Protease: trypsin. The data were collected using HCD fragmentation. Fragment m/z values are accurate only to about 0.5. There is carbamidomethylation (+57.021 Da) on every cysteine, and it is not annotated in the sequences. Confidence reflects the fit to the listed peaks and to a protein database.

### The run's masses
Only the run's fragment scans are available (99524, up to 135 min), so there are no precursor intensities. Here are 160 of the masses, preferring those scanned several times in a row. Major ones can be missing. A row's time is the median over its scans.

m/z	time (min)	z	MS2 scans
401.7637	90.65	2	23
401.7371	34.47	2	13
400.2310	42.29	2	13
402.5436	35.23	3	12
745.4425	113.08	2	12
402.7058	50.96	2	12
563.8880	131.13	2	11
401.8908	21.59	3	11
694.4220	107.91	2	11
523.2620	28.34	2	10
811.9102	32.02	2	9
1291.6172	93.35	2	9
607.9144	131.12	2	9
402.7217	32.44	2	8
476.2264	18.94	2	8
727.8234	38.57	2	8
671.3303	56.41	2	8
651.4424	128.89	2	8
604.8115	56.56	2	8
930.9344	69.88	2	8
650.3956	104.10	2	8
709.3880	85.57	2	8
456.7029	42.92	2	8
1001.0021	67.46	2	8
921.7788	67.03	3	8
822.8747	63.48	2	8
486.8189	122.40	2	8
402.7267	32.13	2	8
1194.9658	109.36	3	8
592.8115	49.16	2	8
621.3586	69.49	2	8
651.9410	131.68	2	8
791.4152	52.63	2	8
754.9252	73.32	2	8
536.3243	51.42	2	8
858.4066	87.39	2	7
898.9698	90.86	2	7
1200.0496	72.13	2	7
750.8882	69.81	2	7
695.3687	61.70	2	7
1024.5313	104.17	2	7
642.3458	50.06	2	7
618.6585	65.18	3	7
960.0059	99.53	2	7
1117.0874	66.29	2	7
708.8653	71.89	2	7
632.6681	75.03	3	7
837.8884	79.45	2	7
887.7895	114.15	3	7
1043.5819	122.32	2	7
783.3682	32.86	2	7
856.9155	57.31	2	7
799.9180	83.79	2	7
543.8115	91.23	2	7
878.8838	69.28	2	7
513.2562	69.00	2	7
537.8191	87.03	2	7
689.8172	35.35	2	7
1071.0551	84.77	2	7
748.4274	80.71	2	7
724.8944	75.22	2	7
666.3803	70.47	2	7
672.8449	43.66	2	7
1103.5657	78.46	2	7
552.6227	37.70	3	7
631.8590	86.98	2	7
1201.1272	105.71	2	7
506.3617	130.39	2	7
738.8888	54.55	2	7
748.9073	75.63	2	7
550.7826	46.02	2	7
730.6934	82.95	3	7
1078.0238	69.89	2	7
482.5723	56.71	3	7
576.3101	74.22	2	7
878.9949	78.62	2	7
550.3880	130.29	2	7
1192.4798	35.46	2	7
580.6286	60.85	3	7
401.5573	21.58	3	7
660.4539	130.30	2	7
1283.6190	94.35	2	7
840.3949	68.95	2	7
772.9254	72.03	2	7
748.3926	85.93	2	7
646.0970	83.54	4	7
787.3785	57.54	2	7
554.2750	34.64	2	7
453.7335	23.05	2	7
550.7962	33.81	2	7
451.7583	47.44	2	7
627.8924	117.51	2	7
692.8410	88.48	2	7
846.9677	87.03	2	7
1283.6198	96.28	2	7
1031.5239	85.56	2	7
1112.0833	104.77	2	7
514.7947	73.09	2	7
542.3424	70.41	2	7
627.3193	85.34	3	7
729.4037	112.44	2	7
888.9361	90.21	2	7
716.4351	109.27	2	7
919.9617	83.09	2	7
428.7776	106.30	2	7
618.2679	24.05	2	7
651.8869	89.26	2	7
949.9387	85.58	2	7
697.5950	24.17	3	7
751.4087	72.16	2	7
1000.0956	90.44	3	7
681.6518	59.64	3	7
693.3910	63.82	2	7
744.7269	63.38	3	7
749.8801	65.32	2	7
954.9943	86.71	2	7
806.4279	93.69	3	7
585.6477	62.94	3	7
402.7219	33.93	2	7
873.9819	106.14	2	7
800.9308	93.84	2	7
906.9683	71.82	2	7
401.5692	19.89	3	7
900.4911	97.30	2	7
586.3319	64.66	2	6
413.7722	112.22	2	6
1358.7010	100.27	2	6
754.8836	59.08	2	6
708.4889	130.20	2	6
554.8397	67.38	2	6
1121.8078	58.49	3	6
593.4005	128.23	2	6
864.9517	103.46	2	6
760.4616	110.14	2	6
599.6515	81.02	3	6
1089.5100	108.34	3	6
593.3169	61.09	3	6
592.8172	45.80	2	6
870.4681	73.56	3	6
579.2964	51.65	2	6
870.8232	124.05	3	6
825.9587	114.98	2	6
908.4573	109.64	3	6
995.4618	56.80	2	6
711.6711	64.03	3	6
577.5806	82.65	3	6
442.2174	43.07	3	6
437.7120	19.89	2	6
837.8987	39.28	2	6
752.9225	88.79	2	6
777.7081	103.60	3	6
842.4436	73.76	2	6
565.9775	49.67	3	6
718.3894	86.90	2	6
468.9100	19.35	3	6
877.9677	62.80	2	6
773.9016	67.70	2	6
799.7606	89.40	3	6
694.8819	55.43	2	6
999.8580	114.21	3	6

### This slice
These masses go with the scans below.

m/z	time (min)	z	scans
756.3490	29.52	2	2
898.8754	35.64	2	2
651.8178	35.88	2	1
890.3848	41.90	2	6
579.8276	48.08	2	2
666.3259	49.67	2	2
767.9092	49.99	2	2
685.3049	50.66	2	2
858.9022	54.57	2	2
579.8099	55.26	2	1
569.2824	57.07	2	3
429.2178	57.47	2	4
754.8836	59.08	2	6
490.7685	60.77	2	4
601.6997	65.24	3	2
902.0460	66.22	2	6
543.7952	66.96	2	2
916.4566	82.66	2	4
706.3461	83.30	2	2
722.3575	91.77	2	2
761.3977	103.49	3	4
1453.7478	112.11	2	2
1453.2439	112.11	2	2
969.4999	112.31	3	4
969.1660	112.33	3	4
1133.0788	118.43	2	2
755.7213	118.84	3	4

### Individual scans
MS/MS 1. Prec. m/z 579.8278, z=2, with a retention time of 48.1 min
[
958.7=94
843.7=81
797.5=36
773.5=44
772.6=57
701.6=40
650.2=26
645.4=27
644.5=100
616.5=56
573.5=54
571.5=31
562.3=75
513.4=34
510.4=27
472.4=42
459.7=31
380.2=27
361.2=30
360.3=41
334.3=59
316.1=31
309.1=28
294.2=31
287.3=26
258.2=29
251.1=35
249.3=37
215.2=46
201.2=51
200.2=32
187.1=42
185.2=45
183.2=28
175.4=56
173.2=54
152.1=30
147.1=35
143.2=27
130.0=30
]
Interpreted peaks: 175.4 (y1 +R) | 472.4 (y4 +LLA) | 573.5 (y5 +T) | 287.3 (y5 2+) | 644.5 (y6 +A) | 772.6 (y7 +Q) | 843.7 (y8 +A) | 958.7 (y9 +D) | 201.2 (b2 +VT) | 183.2 (b2-H2O) | 173.2 (a2) | 645.4 (y6 iso1)
Peptide: VTDAQATLLAR - high

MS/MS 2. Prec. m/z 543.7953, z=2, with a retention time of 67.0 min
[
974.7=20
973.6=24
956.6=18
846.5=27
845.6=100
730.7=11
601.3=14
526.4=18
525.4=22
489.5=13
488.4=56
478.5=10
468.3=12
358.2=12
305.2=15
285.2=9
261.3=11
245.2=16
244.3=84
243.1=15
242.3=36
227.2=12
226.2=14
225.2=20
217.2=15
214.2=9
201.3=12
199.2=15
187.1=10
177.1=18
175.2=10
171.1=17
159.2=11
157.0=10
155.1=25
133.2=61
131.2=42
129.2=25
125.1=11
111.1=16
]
Interpreted peaks: 244.3 (y2 +PK) | 488.4 (y4 +PF) | 601.3 (y5 +L) | 845.6 (y7 +DE) | 973.6 (y8 +Q) | 242.3 (b2 +IQ) | 129.2 (y1-H2O) | 956.6 (y8-NH3) | 478.5 (y8-H2O 2+) | 225.2 (b2-NH3) | 468.3 (b4-H2O) | 214.2 (a2) | 489.5 (y4 iso1) | 846.5 (y7 iso1)
Peptide: IQDELPFPK - high

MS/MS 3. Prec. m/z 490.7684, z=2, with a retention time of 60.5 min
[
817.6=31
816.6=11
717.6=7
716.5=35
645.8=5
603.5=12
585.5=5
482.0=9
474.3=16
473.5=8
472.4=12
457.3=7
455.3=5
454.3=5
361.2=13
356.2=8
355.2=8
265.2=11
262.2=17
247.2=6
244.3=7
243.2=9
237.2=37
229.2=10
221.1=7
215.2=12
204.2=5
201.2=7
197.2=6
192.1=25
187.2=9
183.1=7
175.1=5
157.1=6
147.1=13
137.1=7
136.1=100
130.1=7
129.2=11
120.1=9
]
Interpreted peaks: 147.1 (y1 +K) | 262.2 (y2 +D) | 361.2 (y3 +V) | 474.3 (y4 +L) | 603.5 (y5 +E) | 716.5 (y6 +L) | 817.6 (y7 +T) | 265.2 (b2 +YT) | 129.2 (y1-H2O) | 457.3 (y4-NH3) | 585.5 (y5-H2O) | 247.2 (b2-H2O) | 237.2 (a2) | 482.0 (precursor-H2O 2+) | 717.6 (y6 iso1)
Peptide: YTLELVDK - high

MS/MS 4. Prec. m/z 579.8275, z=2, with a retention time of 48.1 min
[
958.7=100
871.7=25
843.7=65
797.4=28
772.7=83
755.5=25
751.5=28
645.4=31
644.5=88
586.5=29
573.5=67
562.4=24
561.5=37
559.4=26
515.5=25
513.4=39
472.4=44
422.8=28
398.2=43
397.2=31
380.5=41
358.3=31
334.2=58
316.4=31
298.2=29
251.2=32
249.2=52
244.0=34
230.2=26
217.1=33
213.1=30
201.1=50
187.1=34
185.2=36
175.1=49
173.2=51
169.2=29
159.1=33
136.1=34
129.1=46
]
Same precursor as scan 1 and at about the same time. Shared peaks include scan 1's b2, y1, y4, y5, y6, y7, y8 and y9.
Interpreted peaks: 175.1 (y1 +R) | 472.4 (y4 +LLA) | 573.5 (y5 +T) | 644.5 (y6 +A) | 772.7 (y7 +Q) | 843.7 (y8 +A) | 958.7 (y9 +D) | 201.1 (b2 +VT) | 316.4 (b3 +D) | 515.5 (b5 +AQ) | 586.5 (b6 +A) | 755.5 (y7-NH3) | 298.2 (b3-H2O) | 173.2 (a2) | 645.4 (y6 iso1)
Peptide: VTDAQATLLAR - high

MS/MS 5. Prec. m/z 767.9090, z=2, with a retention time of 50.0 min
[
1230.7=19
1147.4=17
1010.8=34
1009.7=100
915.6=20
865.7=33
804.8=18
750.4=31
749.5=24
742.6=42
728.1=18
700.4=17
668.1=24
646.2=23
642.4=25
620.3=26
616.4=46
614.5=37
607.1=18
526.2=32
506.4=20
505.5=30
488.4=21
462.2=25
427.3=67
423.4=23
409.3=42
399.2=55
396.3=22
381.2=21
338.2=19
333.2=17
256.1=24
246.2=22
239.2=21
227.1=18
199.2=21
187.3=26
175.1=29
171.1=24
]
Interpreted peaks: 614.5 (y6) | 742.6 (y7 +K) | 1009.7 (y10 +PAV) | 505.5 (y10 2+) | 427.3 (b4) | 526.2 (b5 +V) | 227.1 (y2-NH3) | 409.3 (b4-H2O) | 399.2 (a4) | 1010.8 (y10 iso1)
Peptide: (-17.03)-QESVVPAVKPGESPK - fairly high

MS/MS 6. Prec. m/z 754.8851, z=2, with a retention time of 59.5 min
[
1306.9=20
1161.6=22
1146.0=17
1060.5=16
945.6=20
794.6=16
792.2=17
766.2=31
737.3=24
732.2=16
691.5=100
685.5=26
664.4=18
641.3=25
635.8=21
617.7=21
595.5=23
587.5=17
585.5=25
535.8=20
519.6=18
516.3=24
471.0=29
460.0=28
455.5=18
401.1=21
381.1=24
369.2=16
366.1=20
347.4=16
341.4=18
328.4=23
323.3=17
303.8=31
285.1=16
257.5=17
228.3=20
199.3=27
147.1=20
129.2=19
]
Interpreted peaks: no assignments
Peptide: no confident match

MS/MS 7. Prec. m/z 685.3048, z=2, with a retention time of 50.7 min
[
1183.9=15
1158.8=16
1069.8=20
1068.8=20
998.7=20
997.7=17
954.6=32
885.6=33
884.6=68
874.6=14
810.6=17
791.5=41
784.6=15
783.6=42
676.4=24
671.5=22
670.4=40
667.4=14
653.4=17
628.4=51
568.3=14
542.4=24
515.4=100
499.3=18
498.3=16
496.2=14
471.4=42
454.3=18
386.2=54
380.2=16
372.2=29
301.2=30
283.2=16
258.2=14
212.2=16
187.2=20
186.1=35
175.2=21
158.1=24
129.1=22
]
Interpreted peaks: 175.2 (y1 +R) | 515.4 (y4 +PQD) | 628.4 (y5 +I) | 791.5 (y6 +Y) | 954.6 (y7 +Y) | 301.2 (b4) | 158.1 (y1-NH3) | 498.3 (y4-NH3) | 283.2 (b4-H2O) | 676.4 (precursor-H2O 2+)
Peptide: GGGEDYYIPQDR - high

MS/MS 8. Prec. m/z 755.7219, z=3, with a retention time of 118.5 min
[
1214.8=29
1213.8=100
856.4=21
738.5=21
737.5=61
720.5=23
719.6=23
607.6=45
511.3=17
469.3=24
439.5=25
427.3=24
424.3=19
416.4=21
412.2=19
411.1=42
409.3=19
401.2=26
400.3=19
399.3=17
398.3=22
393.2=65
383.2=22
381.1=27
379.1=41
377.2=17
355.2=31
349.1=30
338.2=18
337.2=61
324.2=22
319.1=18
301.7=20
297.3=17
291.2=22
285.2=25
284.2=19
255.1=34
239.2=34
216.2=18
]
Interpreted peaks: 856.4 (y7) | 1213.8 (y10 +PFL) | 607.6 (y10 2+) | 720.5 (y12 2+ +LI) | 324.2 (b3 +(-17.03)-QIV) | 411.1 (b4 +S) | 393.2 (b4-H2O) | 383.2 (a4) | 1214.8 (y10 iso1)
Peptide: (-17.03)-QIVSINTSLIPFLEHDDANR - fairly high

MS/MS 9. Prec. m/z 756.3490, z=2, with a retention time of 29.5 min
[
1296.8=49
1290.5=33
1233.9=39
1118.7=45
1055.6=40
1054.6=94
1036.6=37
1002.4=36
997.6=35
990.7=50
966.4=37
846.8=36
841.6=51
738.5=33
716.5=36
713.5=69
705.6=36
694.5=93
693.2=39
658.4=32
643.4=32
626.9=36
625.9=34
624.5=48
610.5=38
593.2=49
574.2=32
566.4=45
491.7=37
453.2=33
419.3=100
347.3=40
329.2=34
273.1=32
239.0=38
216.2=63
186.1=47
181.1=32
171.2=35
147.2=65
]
Interpreted peaks: 147.2 (y1 +K) | 419.3 (y4 +GQS) | 566.4 (y5 +F) | 694.5 (y6 +Q) | 841.6 (y7 +M(+15.99)) | 997.6 (y9 +GV) | 1054.6 (y10 +G) | 1296.8 (y13 +GGQ) | 216.2 (b2 +SQ) | 273.1 (b3 +G) | 1055.6 (y10 iso1)
Peptide: SQGGQGGVM(+15.99)QFGQSK - high

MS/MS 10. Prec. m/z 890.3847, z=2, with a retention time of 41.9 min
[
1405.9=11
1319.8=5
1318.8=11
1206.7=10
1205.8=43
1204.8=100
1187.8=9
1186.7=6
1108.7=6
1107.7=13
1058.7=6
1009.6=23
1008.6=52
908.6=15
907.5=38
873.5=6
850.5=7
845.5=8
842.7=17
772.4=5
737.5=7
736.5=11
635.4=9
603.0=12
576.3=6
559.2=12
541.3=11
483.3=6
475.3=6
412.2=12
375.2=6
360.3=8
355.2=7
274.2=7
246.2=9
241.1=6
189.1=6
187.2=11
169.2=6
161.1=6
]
Interpreted peaks: 360.3 (y3 +NVK) | 475.3 (y4 +D) | 635.4 (y5 +C) | 736.5 (y6 +T) | 850.5 (y7 +N) | 907.5 (y8 +G) | 1008.6 (y9 +T) | 1107.7 (y10 +V) | 1204.8 (y11 +P) | 603.0 (y11 2+) | 1318.8 (y12 +N) | 1405.9 (y13 +S) | 189.1 (b2 +GM) | 246.2 (b3 +G) | 375.2 (b4 +E) | 576.3 (b6 +SN) | 772.4 (b8 +PV) | 873.5 (b9 +T) | 1186.7 (y11-H2O) | 1187.8 (y11-NH3) | 559.2 (b6-NH3) | 161.1 (a2) | 845.5 (a9) | 737.5 (y6 iso1) | 908.6 (y8 iso1) | 1009.6 (y9 iso1) | 1108.7 (y10 iso1) | 1205.8 (y11 iso1) | 1319.8 (y12 iso1)
Peptide: GMGESNPVTGNTCDNVK - high

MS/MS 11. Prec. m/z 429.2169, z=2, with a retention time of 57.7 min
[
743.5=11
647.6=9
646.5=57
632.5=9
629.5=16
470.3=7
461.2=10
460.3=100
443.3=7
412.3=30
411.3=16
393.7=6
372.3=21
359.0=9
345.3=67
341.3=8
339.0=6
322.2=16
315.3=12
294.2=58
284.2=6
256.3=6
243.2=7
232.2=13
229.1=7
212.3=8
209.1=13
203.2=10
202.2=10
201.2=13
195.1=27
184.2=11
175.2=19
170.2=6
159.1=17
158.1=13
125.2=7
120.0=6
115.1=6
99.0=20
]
Interpreted peaks: 175.2 (y1 +R) | 232.2 (y2 +G) | 345.3 (y3 +L) | 460.3 (y4 +D) | 646.5 (y5 +W) | 743.5 (y6 +P) | 372.3 (y6 2+) | 212.3 (b2 +NP) | 158.1 (y1-NH3) | 443.3 (y4-NH3) | 195.1 (b2-NH3) | 184.2 (a2) | 159.1 (immonium W) | 461.2 (y4 iso1) | 647.6 (y5 iso1)
Peptide: NPWDLGR - high

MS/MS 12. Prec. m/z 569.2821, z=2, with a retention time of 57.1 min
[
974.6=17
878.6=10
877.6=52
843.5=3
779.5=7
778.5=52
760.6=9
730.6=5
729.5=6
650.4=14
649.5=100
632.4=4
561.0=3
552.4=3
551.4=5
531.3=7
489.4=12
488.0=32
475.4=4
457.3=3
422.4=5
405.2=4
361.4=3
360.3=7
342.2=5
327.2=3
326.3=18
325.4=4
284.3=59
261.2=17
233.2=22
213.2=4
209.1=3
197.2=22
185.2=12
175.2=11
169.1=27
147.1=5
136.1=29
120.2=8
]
Interpreted peaks: 147.1 (y1 +K) | 261.2 (y2 +N) | 405.2 (y4 +SG) | 877.6 (y9) | 475.4 (b5) | 489.4 (y5-NH3) | 457.3 (b5-H2O) | 878.6 (y9 iso1)
Peptide: TGTTNGVTSGNK as its M+1 isotope - high

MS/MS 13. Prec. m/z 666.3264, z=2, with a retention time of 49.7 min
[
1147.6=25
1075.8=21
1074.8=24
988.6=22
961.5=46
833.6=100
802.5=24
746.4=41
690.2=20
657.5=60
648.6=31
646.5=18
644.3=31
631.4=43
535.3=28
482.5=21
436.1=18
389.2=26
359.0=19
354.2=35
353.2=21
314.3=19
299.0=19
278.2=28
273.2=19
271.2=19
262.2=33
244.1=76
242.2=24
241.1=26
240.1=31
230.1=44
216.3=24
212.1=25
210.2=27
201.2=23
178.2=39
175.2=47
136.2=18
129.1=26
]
Interpreted peaks: 175.2 (y1 +R) | 389.2 (y3 +VD) | 631.4 (y5 +LE) | 746.4 (y6 +D) | 833.6 (y7 +S) | 961.5 (y8 +Q) | 273.2 (y2-NH3) | 240.1 (b2-H2O) | 353.2 (b3-H2O) | 354.2 (b3-NH3) | 230.1 (a2) | 657.5 (precursor-H2O 2+)
Peptide: QELQSDLEVDR - high

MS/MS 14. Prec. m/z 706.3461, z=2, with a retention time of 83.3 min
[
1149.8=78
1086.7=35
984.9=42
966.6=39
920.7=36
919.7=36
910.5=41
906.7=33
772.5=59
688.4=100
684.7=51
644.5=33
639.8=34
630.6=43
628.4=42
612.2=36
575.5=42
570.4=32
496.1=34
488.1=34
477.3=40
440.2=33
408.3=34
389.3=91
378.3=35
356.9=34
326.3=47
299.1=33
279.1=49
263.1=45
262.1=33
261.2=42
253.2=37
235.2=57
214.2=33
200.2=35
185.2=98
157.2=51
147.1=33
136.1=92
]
Interpreted peaks: 389.3 (y3 +DVR) | 630.6 (y6 +GLA) | 772.5 (y8 +AA) | 919.7 (y9 +F) | 1149.8 (y11 +DD) | 575.5 (y11 2+) | 263.1 (b2 +VY) | 378.3 (b3 +D) | 157.2 (y1-H2O) | 235.2 (a2) | 136.1 (immonium Y)
Peptide: VYDDFAAGLADVR - high

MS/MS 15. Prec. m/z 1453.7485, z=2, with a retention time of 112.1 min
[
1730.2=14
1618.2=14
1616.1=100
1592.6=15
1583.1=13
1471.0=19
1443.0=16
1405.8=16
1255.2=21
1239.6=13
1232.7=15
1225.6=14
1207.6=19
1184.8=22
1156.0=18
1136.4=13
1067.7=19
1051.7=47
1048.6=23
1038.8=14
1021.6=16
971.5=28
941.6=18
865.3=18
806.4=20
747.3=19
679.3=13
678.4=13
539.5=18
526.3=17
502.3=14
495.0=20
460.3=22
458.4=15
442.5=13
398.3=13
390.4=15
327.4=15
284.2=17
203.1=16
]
Interpreted peaks: 1021.6 (y8) | 1405.8 (y12) | 1616.1 (y14 +PL) | 865.3 (y15 2+ +L) | 284.2 (b3 +AVI) | 327.4 (a4)
Peptide: AVIAYSEGVEASLPLPADTLVEQETFR as its M+1 isotope - low

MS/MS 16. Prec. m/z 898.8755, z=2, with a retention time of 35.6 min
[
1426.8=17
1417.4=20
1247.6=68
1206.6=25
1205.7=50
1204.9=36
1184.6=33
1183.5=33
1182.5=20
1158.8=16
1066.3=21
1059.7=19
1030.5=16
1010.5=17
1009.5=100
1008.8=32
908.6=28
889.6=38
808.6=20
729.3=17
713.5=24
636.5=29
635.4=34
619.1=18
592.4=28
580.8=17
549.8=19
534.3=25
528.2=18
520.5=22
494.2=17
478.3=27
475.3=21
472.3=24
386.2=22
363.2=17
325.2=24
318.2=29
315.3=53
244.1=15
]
Interpreted peaks: 475.3 (y4) | 635.4 (y5 +C) | 908.6 (y8 +GN(+0.98)T) | 1009.5 (y9 +T) | 1205.7 (y11 +PV) | 478.3 (b5) | 592.4 (b6 +N) | 244.1 (b3-H2O) | 363.2 (a4) | 1010.5 (y9 iso1) | 1206.6 (y11 iso1)
Peptide: GM(+15.99)GESNPVTGN(+0.98)TCDNVK - very low; or GM(+15.99)GESNPVTGNTCDN(+0.98)VK - very low

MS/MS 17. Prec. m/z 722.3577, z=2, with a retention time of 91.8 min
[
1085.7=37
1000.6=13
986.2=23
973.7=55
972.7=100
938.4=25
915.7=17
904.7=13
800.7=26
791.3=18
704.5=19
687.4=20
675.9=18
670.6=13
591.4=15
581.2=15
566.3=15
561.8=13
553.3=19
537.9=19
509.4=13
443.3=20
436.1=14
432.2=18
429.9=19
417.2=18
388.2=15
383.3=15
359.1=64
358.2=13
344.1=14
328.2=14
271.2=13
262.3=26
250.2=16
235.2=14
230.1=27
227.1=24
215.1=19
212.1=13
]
Interpreted peaks: 417.2 (y3 +LER) | 687.4 (y6 +AQA) | 800.7 (y7 +L) | 915.7 (y8 +D) | 972.7 (y9 +G) | 1085.7 (y10 +I) | 230.1 (b2 +ND) | 359.1 (b3 +E) | 212.1 (b2-H2O) | 938.4 (b9-H2O) | 973.7 (y9 iso1)
Peptide: NDEIGDLAQALER - high

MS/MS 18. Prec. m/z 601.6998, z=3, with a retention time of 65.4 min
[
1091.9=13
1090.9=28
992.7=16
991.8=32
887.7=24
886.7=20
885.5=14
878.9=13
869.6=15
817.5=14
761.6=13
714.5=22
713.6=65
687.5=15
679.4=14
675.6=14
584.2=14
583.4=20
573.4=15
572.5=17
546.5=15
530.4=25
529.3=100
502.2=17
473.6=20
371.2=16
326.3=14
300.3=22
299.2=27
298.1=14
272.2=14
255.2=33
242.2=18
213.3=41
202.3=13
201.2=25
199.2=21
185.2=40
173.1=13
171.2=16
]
Interpreted peaks: 272.2 (y2 +PR) | 371.2 (y3 +V) | 529.3 (y5 +GT) | 713.6 (y7 +IA) | 869.6 (y9 +GV) | 675.6 (y15 2+) | 213.3 (b2 +VL) | 326.3 (b3 +L) | 679.4 (b7) | 991.8 (b11) | 1090.9 (b12 +V) | 255.2 (y2-NH3) | 185.2 (a2) | 530.4 (y5 iso1) | 714.5 (y7 iso1) | 992.7 (b11 iso1) | 1091.9 (b12 iso1)
Peptide: VLLKPAGPGTGVIAGTVPR - high

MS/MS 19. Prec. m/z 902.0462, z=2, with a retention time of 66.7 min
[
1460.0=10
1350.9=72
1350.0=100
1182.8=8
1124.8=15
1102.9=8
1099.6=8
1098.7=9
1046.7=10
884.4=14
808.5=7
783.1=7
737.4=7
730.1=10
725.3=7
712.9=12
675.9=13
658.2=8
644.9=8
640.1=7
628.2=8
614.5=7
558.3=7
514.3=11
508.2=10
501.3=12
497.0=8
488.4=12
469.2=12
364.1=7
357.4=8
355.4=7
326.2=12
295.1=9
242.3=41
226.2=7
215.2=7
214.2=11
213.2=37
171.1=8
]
Interpreted peaks: 514.3 (y11 2+) | 1124.8 (y12 +P) | 1350.0 (y15 +PAG) | 213.2 (b2 +VL) | 326.2 (b3 +L) | 1460.0 (y16-H2O) | 1350.9 (y15 iso1)
Peptide: VLLKPAGPGTGVIAGTVPR - fairly high

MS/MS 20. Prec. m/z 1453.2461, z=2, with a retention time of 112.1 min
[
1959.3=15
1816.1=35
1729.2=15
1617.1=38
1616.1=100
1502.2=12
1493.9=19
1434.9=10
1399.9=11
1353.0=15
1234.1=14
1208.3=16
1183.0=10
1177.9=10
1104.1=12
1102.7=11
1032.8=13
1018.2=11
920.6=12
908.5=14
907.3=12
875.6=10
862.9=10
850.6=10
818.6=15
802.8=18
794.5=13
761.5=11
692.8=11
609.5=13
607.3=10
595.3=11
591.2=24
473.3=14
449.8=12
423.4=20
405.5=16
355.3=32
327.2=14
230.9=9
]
Interpreted peaks: 423.4 (y3 +TFR) | 908.5 (y7) | 1616.1 (y14) | 1816.1 (y16 +SL) | 355.3 (b4) | 1617.1 (y14 iso1)
Peptide: AVIAYSEGVEASLPLPADTLVEQETFR - low

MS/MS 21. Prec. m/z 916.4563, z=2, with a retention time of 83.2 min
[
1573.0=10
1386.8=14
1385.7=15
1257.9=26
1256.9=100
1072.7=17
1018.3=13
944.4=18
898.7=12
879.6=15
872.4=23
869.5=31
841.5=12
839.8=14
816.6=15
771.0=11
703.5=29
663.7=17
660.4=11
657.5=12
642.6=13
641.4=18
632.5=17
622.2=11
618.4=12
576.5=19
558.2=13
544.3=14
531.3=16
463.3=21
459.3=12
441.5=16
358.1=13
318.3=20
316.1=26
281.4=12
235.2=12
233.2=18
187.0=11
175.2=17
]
Interpreted peaks: 632.5 (y5) | 703.5 (y6 +A) | 816.6 (y7 +I) | 1072.7 (y9 +QQ) | 1256.9 (y11 +PS) | 1385.7 (y12 +E) | 318.3 (b3 +LFG) | 576.5 (b5 +EE) | 233.2 (a2) | 1257.9 (y11 iso1) | 1386.8 (y12 iso1)
Peptide: LFGEEPSQQIAEDLQK - high

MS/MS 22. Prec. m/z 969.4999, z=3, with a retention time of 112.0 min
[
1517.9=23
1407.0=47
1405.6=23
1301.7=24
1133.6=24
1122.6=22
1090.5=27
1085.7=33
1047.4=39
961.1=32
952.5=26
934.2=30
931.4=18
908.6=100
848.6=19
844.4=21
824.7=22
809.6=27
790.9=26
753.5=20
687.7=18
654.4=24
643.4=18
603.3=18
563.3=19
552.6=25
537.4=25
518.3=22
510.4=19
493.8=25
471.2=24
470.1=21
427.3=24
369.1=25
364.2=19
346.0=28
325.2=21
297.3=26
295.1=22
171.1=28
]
Interpreted peaks: 809.6 (y6) | 1122.6 (y9 +TLV) | 1405.6 (y12 +PAD) | 171.1 (b2 +AV) | 518.3 (b5 +IAY) | 510.4 (b10 2+) | 1090.5 (b11 +A) | 934.2 (b19-H2O 2+) | 908.6 (y16 2+ or y7)
Peptide: AVIAYSEGVEASLPLPADTLVEQETFR as its M+1 isotope - fairly high

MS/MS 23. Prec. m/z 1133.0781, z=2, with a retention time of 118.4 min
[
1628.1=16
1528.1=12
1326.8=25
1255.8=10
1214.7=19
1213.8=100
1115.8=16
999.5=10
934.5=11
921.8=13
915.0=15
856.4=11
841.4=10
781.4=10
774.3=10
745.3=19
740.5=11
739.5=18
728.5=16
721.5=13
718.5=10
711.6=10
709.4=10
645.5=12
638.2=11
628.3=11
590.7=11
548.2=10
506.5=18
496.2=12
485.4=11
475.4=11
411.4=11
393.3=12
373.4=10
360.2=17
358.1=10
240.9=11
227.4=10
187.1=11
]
The same neutral mass as scan 8, at another charge and at about the same time. The peaks in common include scan 8's b4, y7 and y10.
Interpreted peaks: 360.2 (y3 +ANR) | 475.4 (y4 +D) | 856.4 (y7 +EHD) | 1213.8 (y10 +PFL) | 1326.8 (y11 +I) | 1628.1 (y14 +TSL) | 411.4 (b4) | 739.5 (b7 +INT) | 709.4 (y6-H2O) | 393.3 (b4-H2O) | 506.5 (b5-H2O) | 721.5 (b7-H2O) | 921.8 (b9-H2O) | 711.6 (a7) | 740.5 (b7 iso1) | 1214.7 (y10 iso1)
Peptide: (-17.03)-QIVSINTSLIPFLEHDDANR - fairly high

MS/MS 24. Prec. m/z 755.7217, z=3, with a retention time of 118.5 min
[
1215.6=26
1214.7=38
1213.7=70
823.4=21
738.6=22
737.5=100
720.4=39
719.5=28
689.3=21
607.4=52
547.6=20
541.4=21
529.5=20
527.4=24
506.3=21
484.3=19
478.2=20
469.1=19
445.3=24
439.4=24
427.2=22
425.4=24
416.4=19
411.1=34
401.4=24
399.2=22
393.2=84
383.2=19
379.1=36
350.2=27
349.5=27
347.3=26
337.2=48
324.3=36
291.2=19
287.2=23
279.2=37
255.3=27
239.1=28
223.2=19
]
Same precursor as scan 8 and at about the same time. Shared peaks include that scan's b3, b4, y10, y10 2+ and y12 2+.
Interpreted peaks: 1213.7 (y10) | 607.4 (y10 2+) | 720.4 (y12 2+ +LI) | 324.3 (b3 +(-17.03)-QIV) | 411.1 (b4 +S) | 393.2 (b4-H2O) | 506.3 (b5-H2O) | 1214.7 (y10 iso1)
Peptide: (-17.03)-QIVSINTSLIPFLEHDDANR - low

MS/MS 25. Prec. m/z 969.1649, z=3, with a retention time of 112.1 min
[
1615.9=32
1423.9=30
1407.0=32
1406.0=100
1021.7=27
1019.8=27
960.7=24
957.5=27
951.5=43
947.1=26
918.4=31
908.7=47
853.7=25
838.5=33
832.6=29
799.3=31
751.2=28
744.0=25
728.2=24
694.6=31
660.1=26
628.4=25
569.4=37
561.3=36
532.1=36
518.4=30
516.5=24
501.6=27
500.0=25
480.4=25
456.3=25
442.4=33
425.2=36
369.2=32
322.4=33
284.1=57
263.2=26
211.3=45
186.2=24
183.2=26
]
Interpreted peaks: 322.4 (y2 +FR) | 1021.7 (y8) | 1406.0 (y12) | 1615.9 (y14 +PL) | 284.1 (b3 +AVI) | 518.4 (b5 +AY) | 1019.8 (b10) | 694.6 (b14 2+) | 751.2 (b15 2+ or y13-H2O 2+) | 908.7 (y7 or y16 2+) | 1407.0 (y12 iso1)
Peptide: AVIAYSEGVEASLPLPADTLVEQETFR - fairly high

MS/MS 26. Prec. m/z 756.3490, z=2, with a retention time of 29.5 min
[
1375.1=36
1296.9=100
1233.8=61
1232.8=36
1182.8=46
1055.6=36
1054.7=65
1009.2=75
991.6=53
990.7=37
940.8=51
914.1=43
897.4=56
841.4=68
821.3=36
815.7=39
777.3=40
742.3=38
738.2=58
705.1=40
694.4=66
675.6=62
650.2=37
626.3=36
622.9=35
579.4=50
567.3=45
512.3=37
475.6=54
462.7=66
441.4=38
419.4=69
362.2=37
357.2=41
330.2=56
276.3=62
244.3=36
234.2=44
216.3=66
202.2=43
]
Same precursor as scan 9 and at about the same time. Shared peaks include scan 9's b2, y4, y6, y7, y10 and y13.
Interpreted peaks: 234.2 (y2 +SK) | 362.2 (y3 +Q) | 419.4 (y4 +G) | 694.4 (y6 +QF) | 841.4 (y7 +M(+15.99)) | 940.8 (y8 +V) | 1054.7 (y10 +GG) | 1182.8 (y11 +Q) | 1296.9 (y13 +GG) | 216.3 (b2 +SQ) | 330.2 (b4 +GG) | 441.4 (b5-NH3) | 1055.6 (y10 iso1)
Peptide: SQGGQGGVM(+15.99)QFGQSK - high

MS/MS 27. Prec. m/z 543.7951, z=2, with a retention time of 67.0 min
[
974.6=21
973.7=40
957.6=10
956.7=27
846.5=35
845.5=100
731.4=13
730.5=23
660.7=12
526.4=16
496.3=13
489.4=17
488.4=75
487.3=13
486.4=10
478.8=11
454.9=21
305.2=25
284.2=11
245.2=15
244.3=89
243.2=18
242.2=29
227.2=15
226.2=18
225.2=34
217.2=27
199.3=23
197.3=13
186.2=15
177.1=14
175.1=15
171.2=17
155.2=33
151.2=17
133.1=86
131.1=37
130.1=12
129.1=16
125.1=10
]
Same precursor as scan 2 and at about the same time. Recurring here: scan 2's b2, y2, y4, y7 and y8.
Interpreted peaks: 244.3 (y2 +PK) | 488.4 (y4 +PF) | 730.5 (y6 +EL) | 845.5 (y7 +D) | 973.7 (y8 +Q) | 487.3 (y8 2+) | 242.2 (b2 +IQ) | 486.4 (b4 +DE) | 129.1 (y1-H2O) | 225.2 (b2-NH3) | 489.4 (y4 iso1) | 731.4 (y6 iso1) | 846.5 (y7 iso1) | 974.6 (y8 iso1)
Peptide: IQDELPFPK - high

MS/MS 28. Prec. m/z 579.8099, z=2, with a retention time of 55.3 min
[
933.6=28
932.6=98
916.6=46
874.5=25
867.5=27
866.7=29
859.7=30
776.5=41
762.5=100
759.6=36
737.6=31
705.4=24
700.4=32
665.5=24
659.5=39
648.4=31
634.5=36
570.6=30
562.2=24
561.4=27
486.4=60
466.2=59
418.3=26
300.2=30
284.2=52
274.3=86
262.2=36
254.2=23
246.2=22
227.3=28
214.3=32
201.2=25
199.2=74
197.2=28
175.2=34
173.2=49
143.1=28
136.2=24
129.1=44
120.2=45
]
Interpreted peaks: 175.2 (y1 +R) | 246.2 (y2 +A) | 418.3 (y4 +GD) | 634.5 (y6 +SE) | 705.4 (y7 +A) | 762.5 (y8 +G) | 932.6 (y10 +GL) | 227.3 (b2 +LL) | 284.2 (b3 +G) | 199.2 (a2) | 570.6 (precursor-H2O 2+) | 933.6 (y10 iso1)
Peptide: LLGLGASEGDAR - high

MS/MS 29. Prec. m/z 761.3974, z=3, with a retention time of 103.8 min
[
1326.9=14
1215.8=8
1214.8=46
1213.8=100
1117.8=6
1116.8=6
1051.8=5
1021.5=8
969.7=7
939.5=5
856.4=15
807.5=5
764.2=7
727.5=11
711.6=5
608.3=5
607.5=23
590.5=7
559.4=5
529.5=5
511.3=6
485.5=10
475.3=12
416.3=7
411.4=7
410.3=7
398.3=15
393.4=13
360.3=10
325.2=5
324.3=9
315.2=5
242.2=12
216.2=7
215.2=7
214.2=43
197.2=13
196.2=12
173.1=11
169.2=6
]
Relative to scan 8, this peptide measures about 17.03 Da heavier. Recurring here: that scan's y7, y10 and y10 2+.
Interpreted peaks: 360.3 (y3 +ANR) | 475.3 (y4 +D) | 590.5 (y5 +D) | 727.5 (y6 +H) | 856.4 (y7 +E) | 969.7 (y8 +L) | 485.5 (y8 2+) | 1116.8 (y9 +F) | 1213.8 (y10 +P) | 607.5 (y10 2+) | 1326.9 (y11 +I) | 764.2 (y13 2+ +SL) | 1021.5 (y18 2+) | 242.2 (b2 +QI) | 711.6 (y12-H2O 2+) | 324.3 (b3-NH3) | 410.3 (b4-H2O) | 939.5 (b9-NH3) | 1051.8 (b10-H2O) | 214.2 (a2) | 1214.8 (y10 iso1)
Peptide: QIVSINTSLIPFLEHDDANR - high

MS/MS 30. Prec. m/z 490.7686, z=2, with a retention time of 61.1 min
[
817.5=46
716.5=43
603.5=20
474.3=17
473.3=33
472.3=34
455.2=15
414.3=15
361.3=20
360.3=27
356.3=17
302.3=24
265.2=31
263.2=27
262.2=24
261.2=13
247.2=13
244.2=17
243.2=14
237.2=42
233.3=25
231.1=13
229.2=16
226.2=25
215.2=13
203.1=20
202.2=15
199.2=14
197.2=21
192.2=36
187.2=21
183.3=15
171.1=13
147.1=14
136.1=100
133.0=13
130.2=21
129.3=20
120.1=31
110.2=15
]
Same precursor as scan 3. Recurring here: scan 3's b2, y1, y2, y3, y4, y5, y6 and y7.
Interpreted peaks: 147.1 (y1 +K) | 262.2 (y2 +D) | 361.3 (y3 +V) | 474.3 (y4 +L) | 603.5 (y5 +E) | 302.3 (y5 2+) | 716.5 (y6 +L) | 817.5 (y7 +T) | 265.2 (b2 +YT) | 129.3 (y1-H2O) | 130.2 (y1-NH3) | 244.2 (y2-H2O) | 247.2 (b2-H2O) | 360.3 (b3-H2O) | 237.2 (a2)
Peptide: YTLELVDK - high

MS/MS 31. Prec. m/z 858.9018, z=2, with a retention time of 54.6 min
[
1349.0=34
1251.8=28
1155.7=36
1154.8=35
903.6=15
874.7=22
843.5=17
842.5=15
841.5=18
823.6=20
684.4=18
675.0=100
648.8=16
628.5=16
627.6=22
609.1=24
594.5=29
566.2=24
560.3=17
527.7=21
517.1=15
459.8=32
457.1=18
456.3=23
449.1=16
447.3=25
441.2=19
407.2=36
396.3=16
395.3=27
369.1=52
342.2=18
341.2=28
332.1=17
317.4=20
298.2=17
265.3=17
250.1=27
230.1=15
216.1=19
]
Interpreted peaks: 395.3 (y3 +GYR) | 823.6 (y7) | 1154.8 (y10 +PPH) | 1251.8 (y11 +P) | 1349.0 (y12 +P) | 675.0 (y12 2+) | 298.2 (b3 +(-17.03)-QDA) | 369.1 (b4 +A) | 449.1 (b5-NH3) | 341.2 (a4)
Peptide: (-17.03)-QDAAPPPPHAIEDGYR - fairly high

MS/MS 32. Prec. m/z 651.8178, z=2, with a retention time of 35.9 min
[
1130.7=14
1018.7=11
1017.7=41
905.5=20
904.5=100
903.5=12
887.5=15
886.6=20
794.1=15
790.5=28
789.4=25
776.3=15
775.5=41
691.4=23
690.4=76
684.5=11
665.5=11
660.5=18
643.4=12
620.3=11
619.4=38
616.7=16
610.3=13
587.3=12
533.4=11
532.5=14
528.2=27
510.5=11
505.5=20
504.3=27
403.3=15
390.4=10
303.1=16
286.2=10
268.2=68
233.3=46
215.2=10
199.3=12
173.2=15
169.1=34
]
Interpreted peaks: 403.3 (y4) | 532.5 (y5 +E) | 660.5 (y6 +Q) | 775.5 (y7 +D) | 904.5 (y8 +E) | 1017.7 (y9 +I) | 1130.7 (y10 +L) | 616.7 (y11 2+ +T) | 173.2 (b2 +AT) | 286.2 (b3 +L) | 528.2 (b5 +IE) | 215.2 (y2-NH3) | 268.2 (b3-H2O) | 510.5 (b5-H2O) | 776.3 (y7 iso1) | 905.5 (y8 iso1) | 1018.7 (y9 iso1)
Peptide: ATLIEDQENGGR - high

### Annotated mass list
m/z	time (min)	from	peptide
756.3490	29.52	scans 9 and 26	SQGGQGGVM(+15.99)QFGQSK
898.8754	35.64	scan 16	GM(+15.99)GESNPVTGN(+0.98)TCDNVK (only a guess)
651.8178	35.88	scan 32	ATLIEDQENGGR
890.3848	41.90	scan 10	GMGESNPVTGNTCDNVK
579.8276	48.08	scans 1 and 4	VTDAQATLLAR
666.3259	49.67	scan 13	QELQSDLEVDR
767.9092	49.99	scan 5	(-17.03)-QESVVPAVKPGESPK
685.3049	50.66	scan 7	GGGEDYYIPQDR
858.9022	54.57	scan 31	(-17.03)-QDAAPPPPHAIEDGYR
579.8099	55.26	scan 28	LLGLGASEGDAR
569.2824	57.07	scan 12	TGTTNGVTSGNK as its M+1 isotope
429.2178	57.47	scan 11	NPWDLGR
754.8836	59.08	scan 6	no label
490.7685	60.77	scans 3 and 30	YTLELVDK
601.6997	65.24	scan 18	VLLKPAGPGTGVIAGTVPR
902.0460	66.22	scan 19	VLLKPAGPGTGVIAGTVPR
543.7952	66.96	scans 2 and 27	IQDELPFPK
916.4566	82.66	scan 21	LFGEEPSQQIAEDLQK
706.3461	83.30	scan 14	VYDDFAAGLADVR
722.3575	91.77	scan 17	NDEIGDLAQALER
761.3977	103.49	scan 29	QIVSINTSLIPFLEHDDANR
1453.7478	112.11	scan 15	AVIAYSEGVEASLPLPADTLVEQETFR as its M+1 isotope (uncertain)
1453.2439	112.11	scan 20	AVIAYSEGVEASLPLPADTLVEQETFR (uncertain)
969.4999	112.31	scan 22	AVIAYSEGVEASLPLPADTLVEQETFR as its M+1 isotope
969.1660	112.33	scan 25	AVIAYSEGVEASLPLPADTLVEQETFR
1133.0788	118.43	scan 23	(-17.03)-QIVSINTSLIPFLEHDDANR
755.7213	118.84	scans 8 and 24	(-17.03)-QIVSINTSLIPFLEHDDANR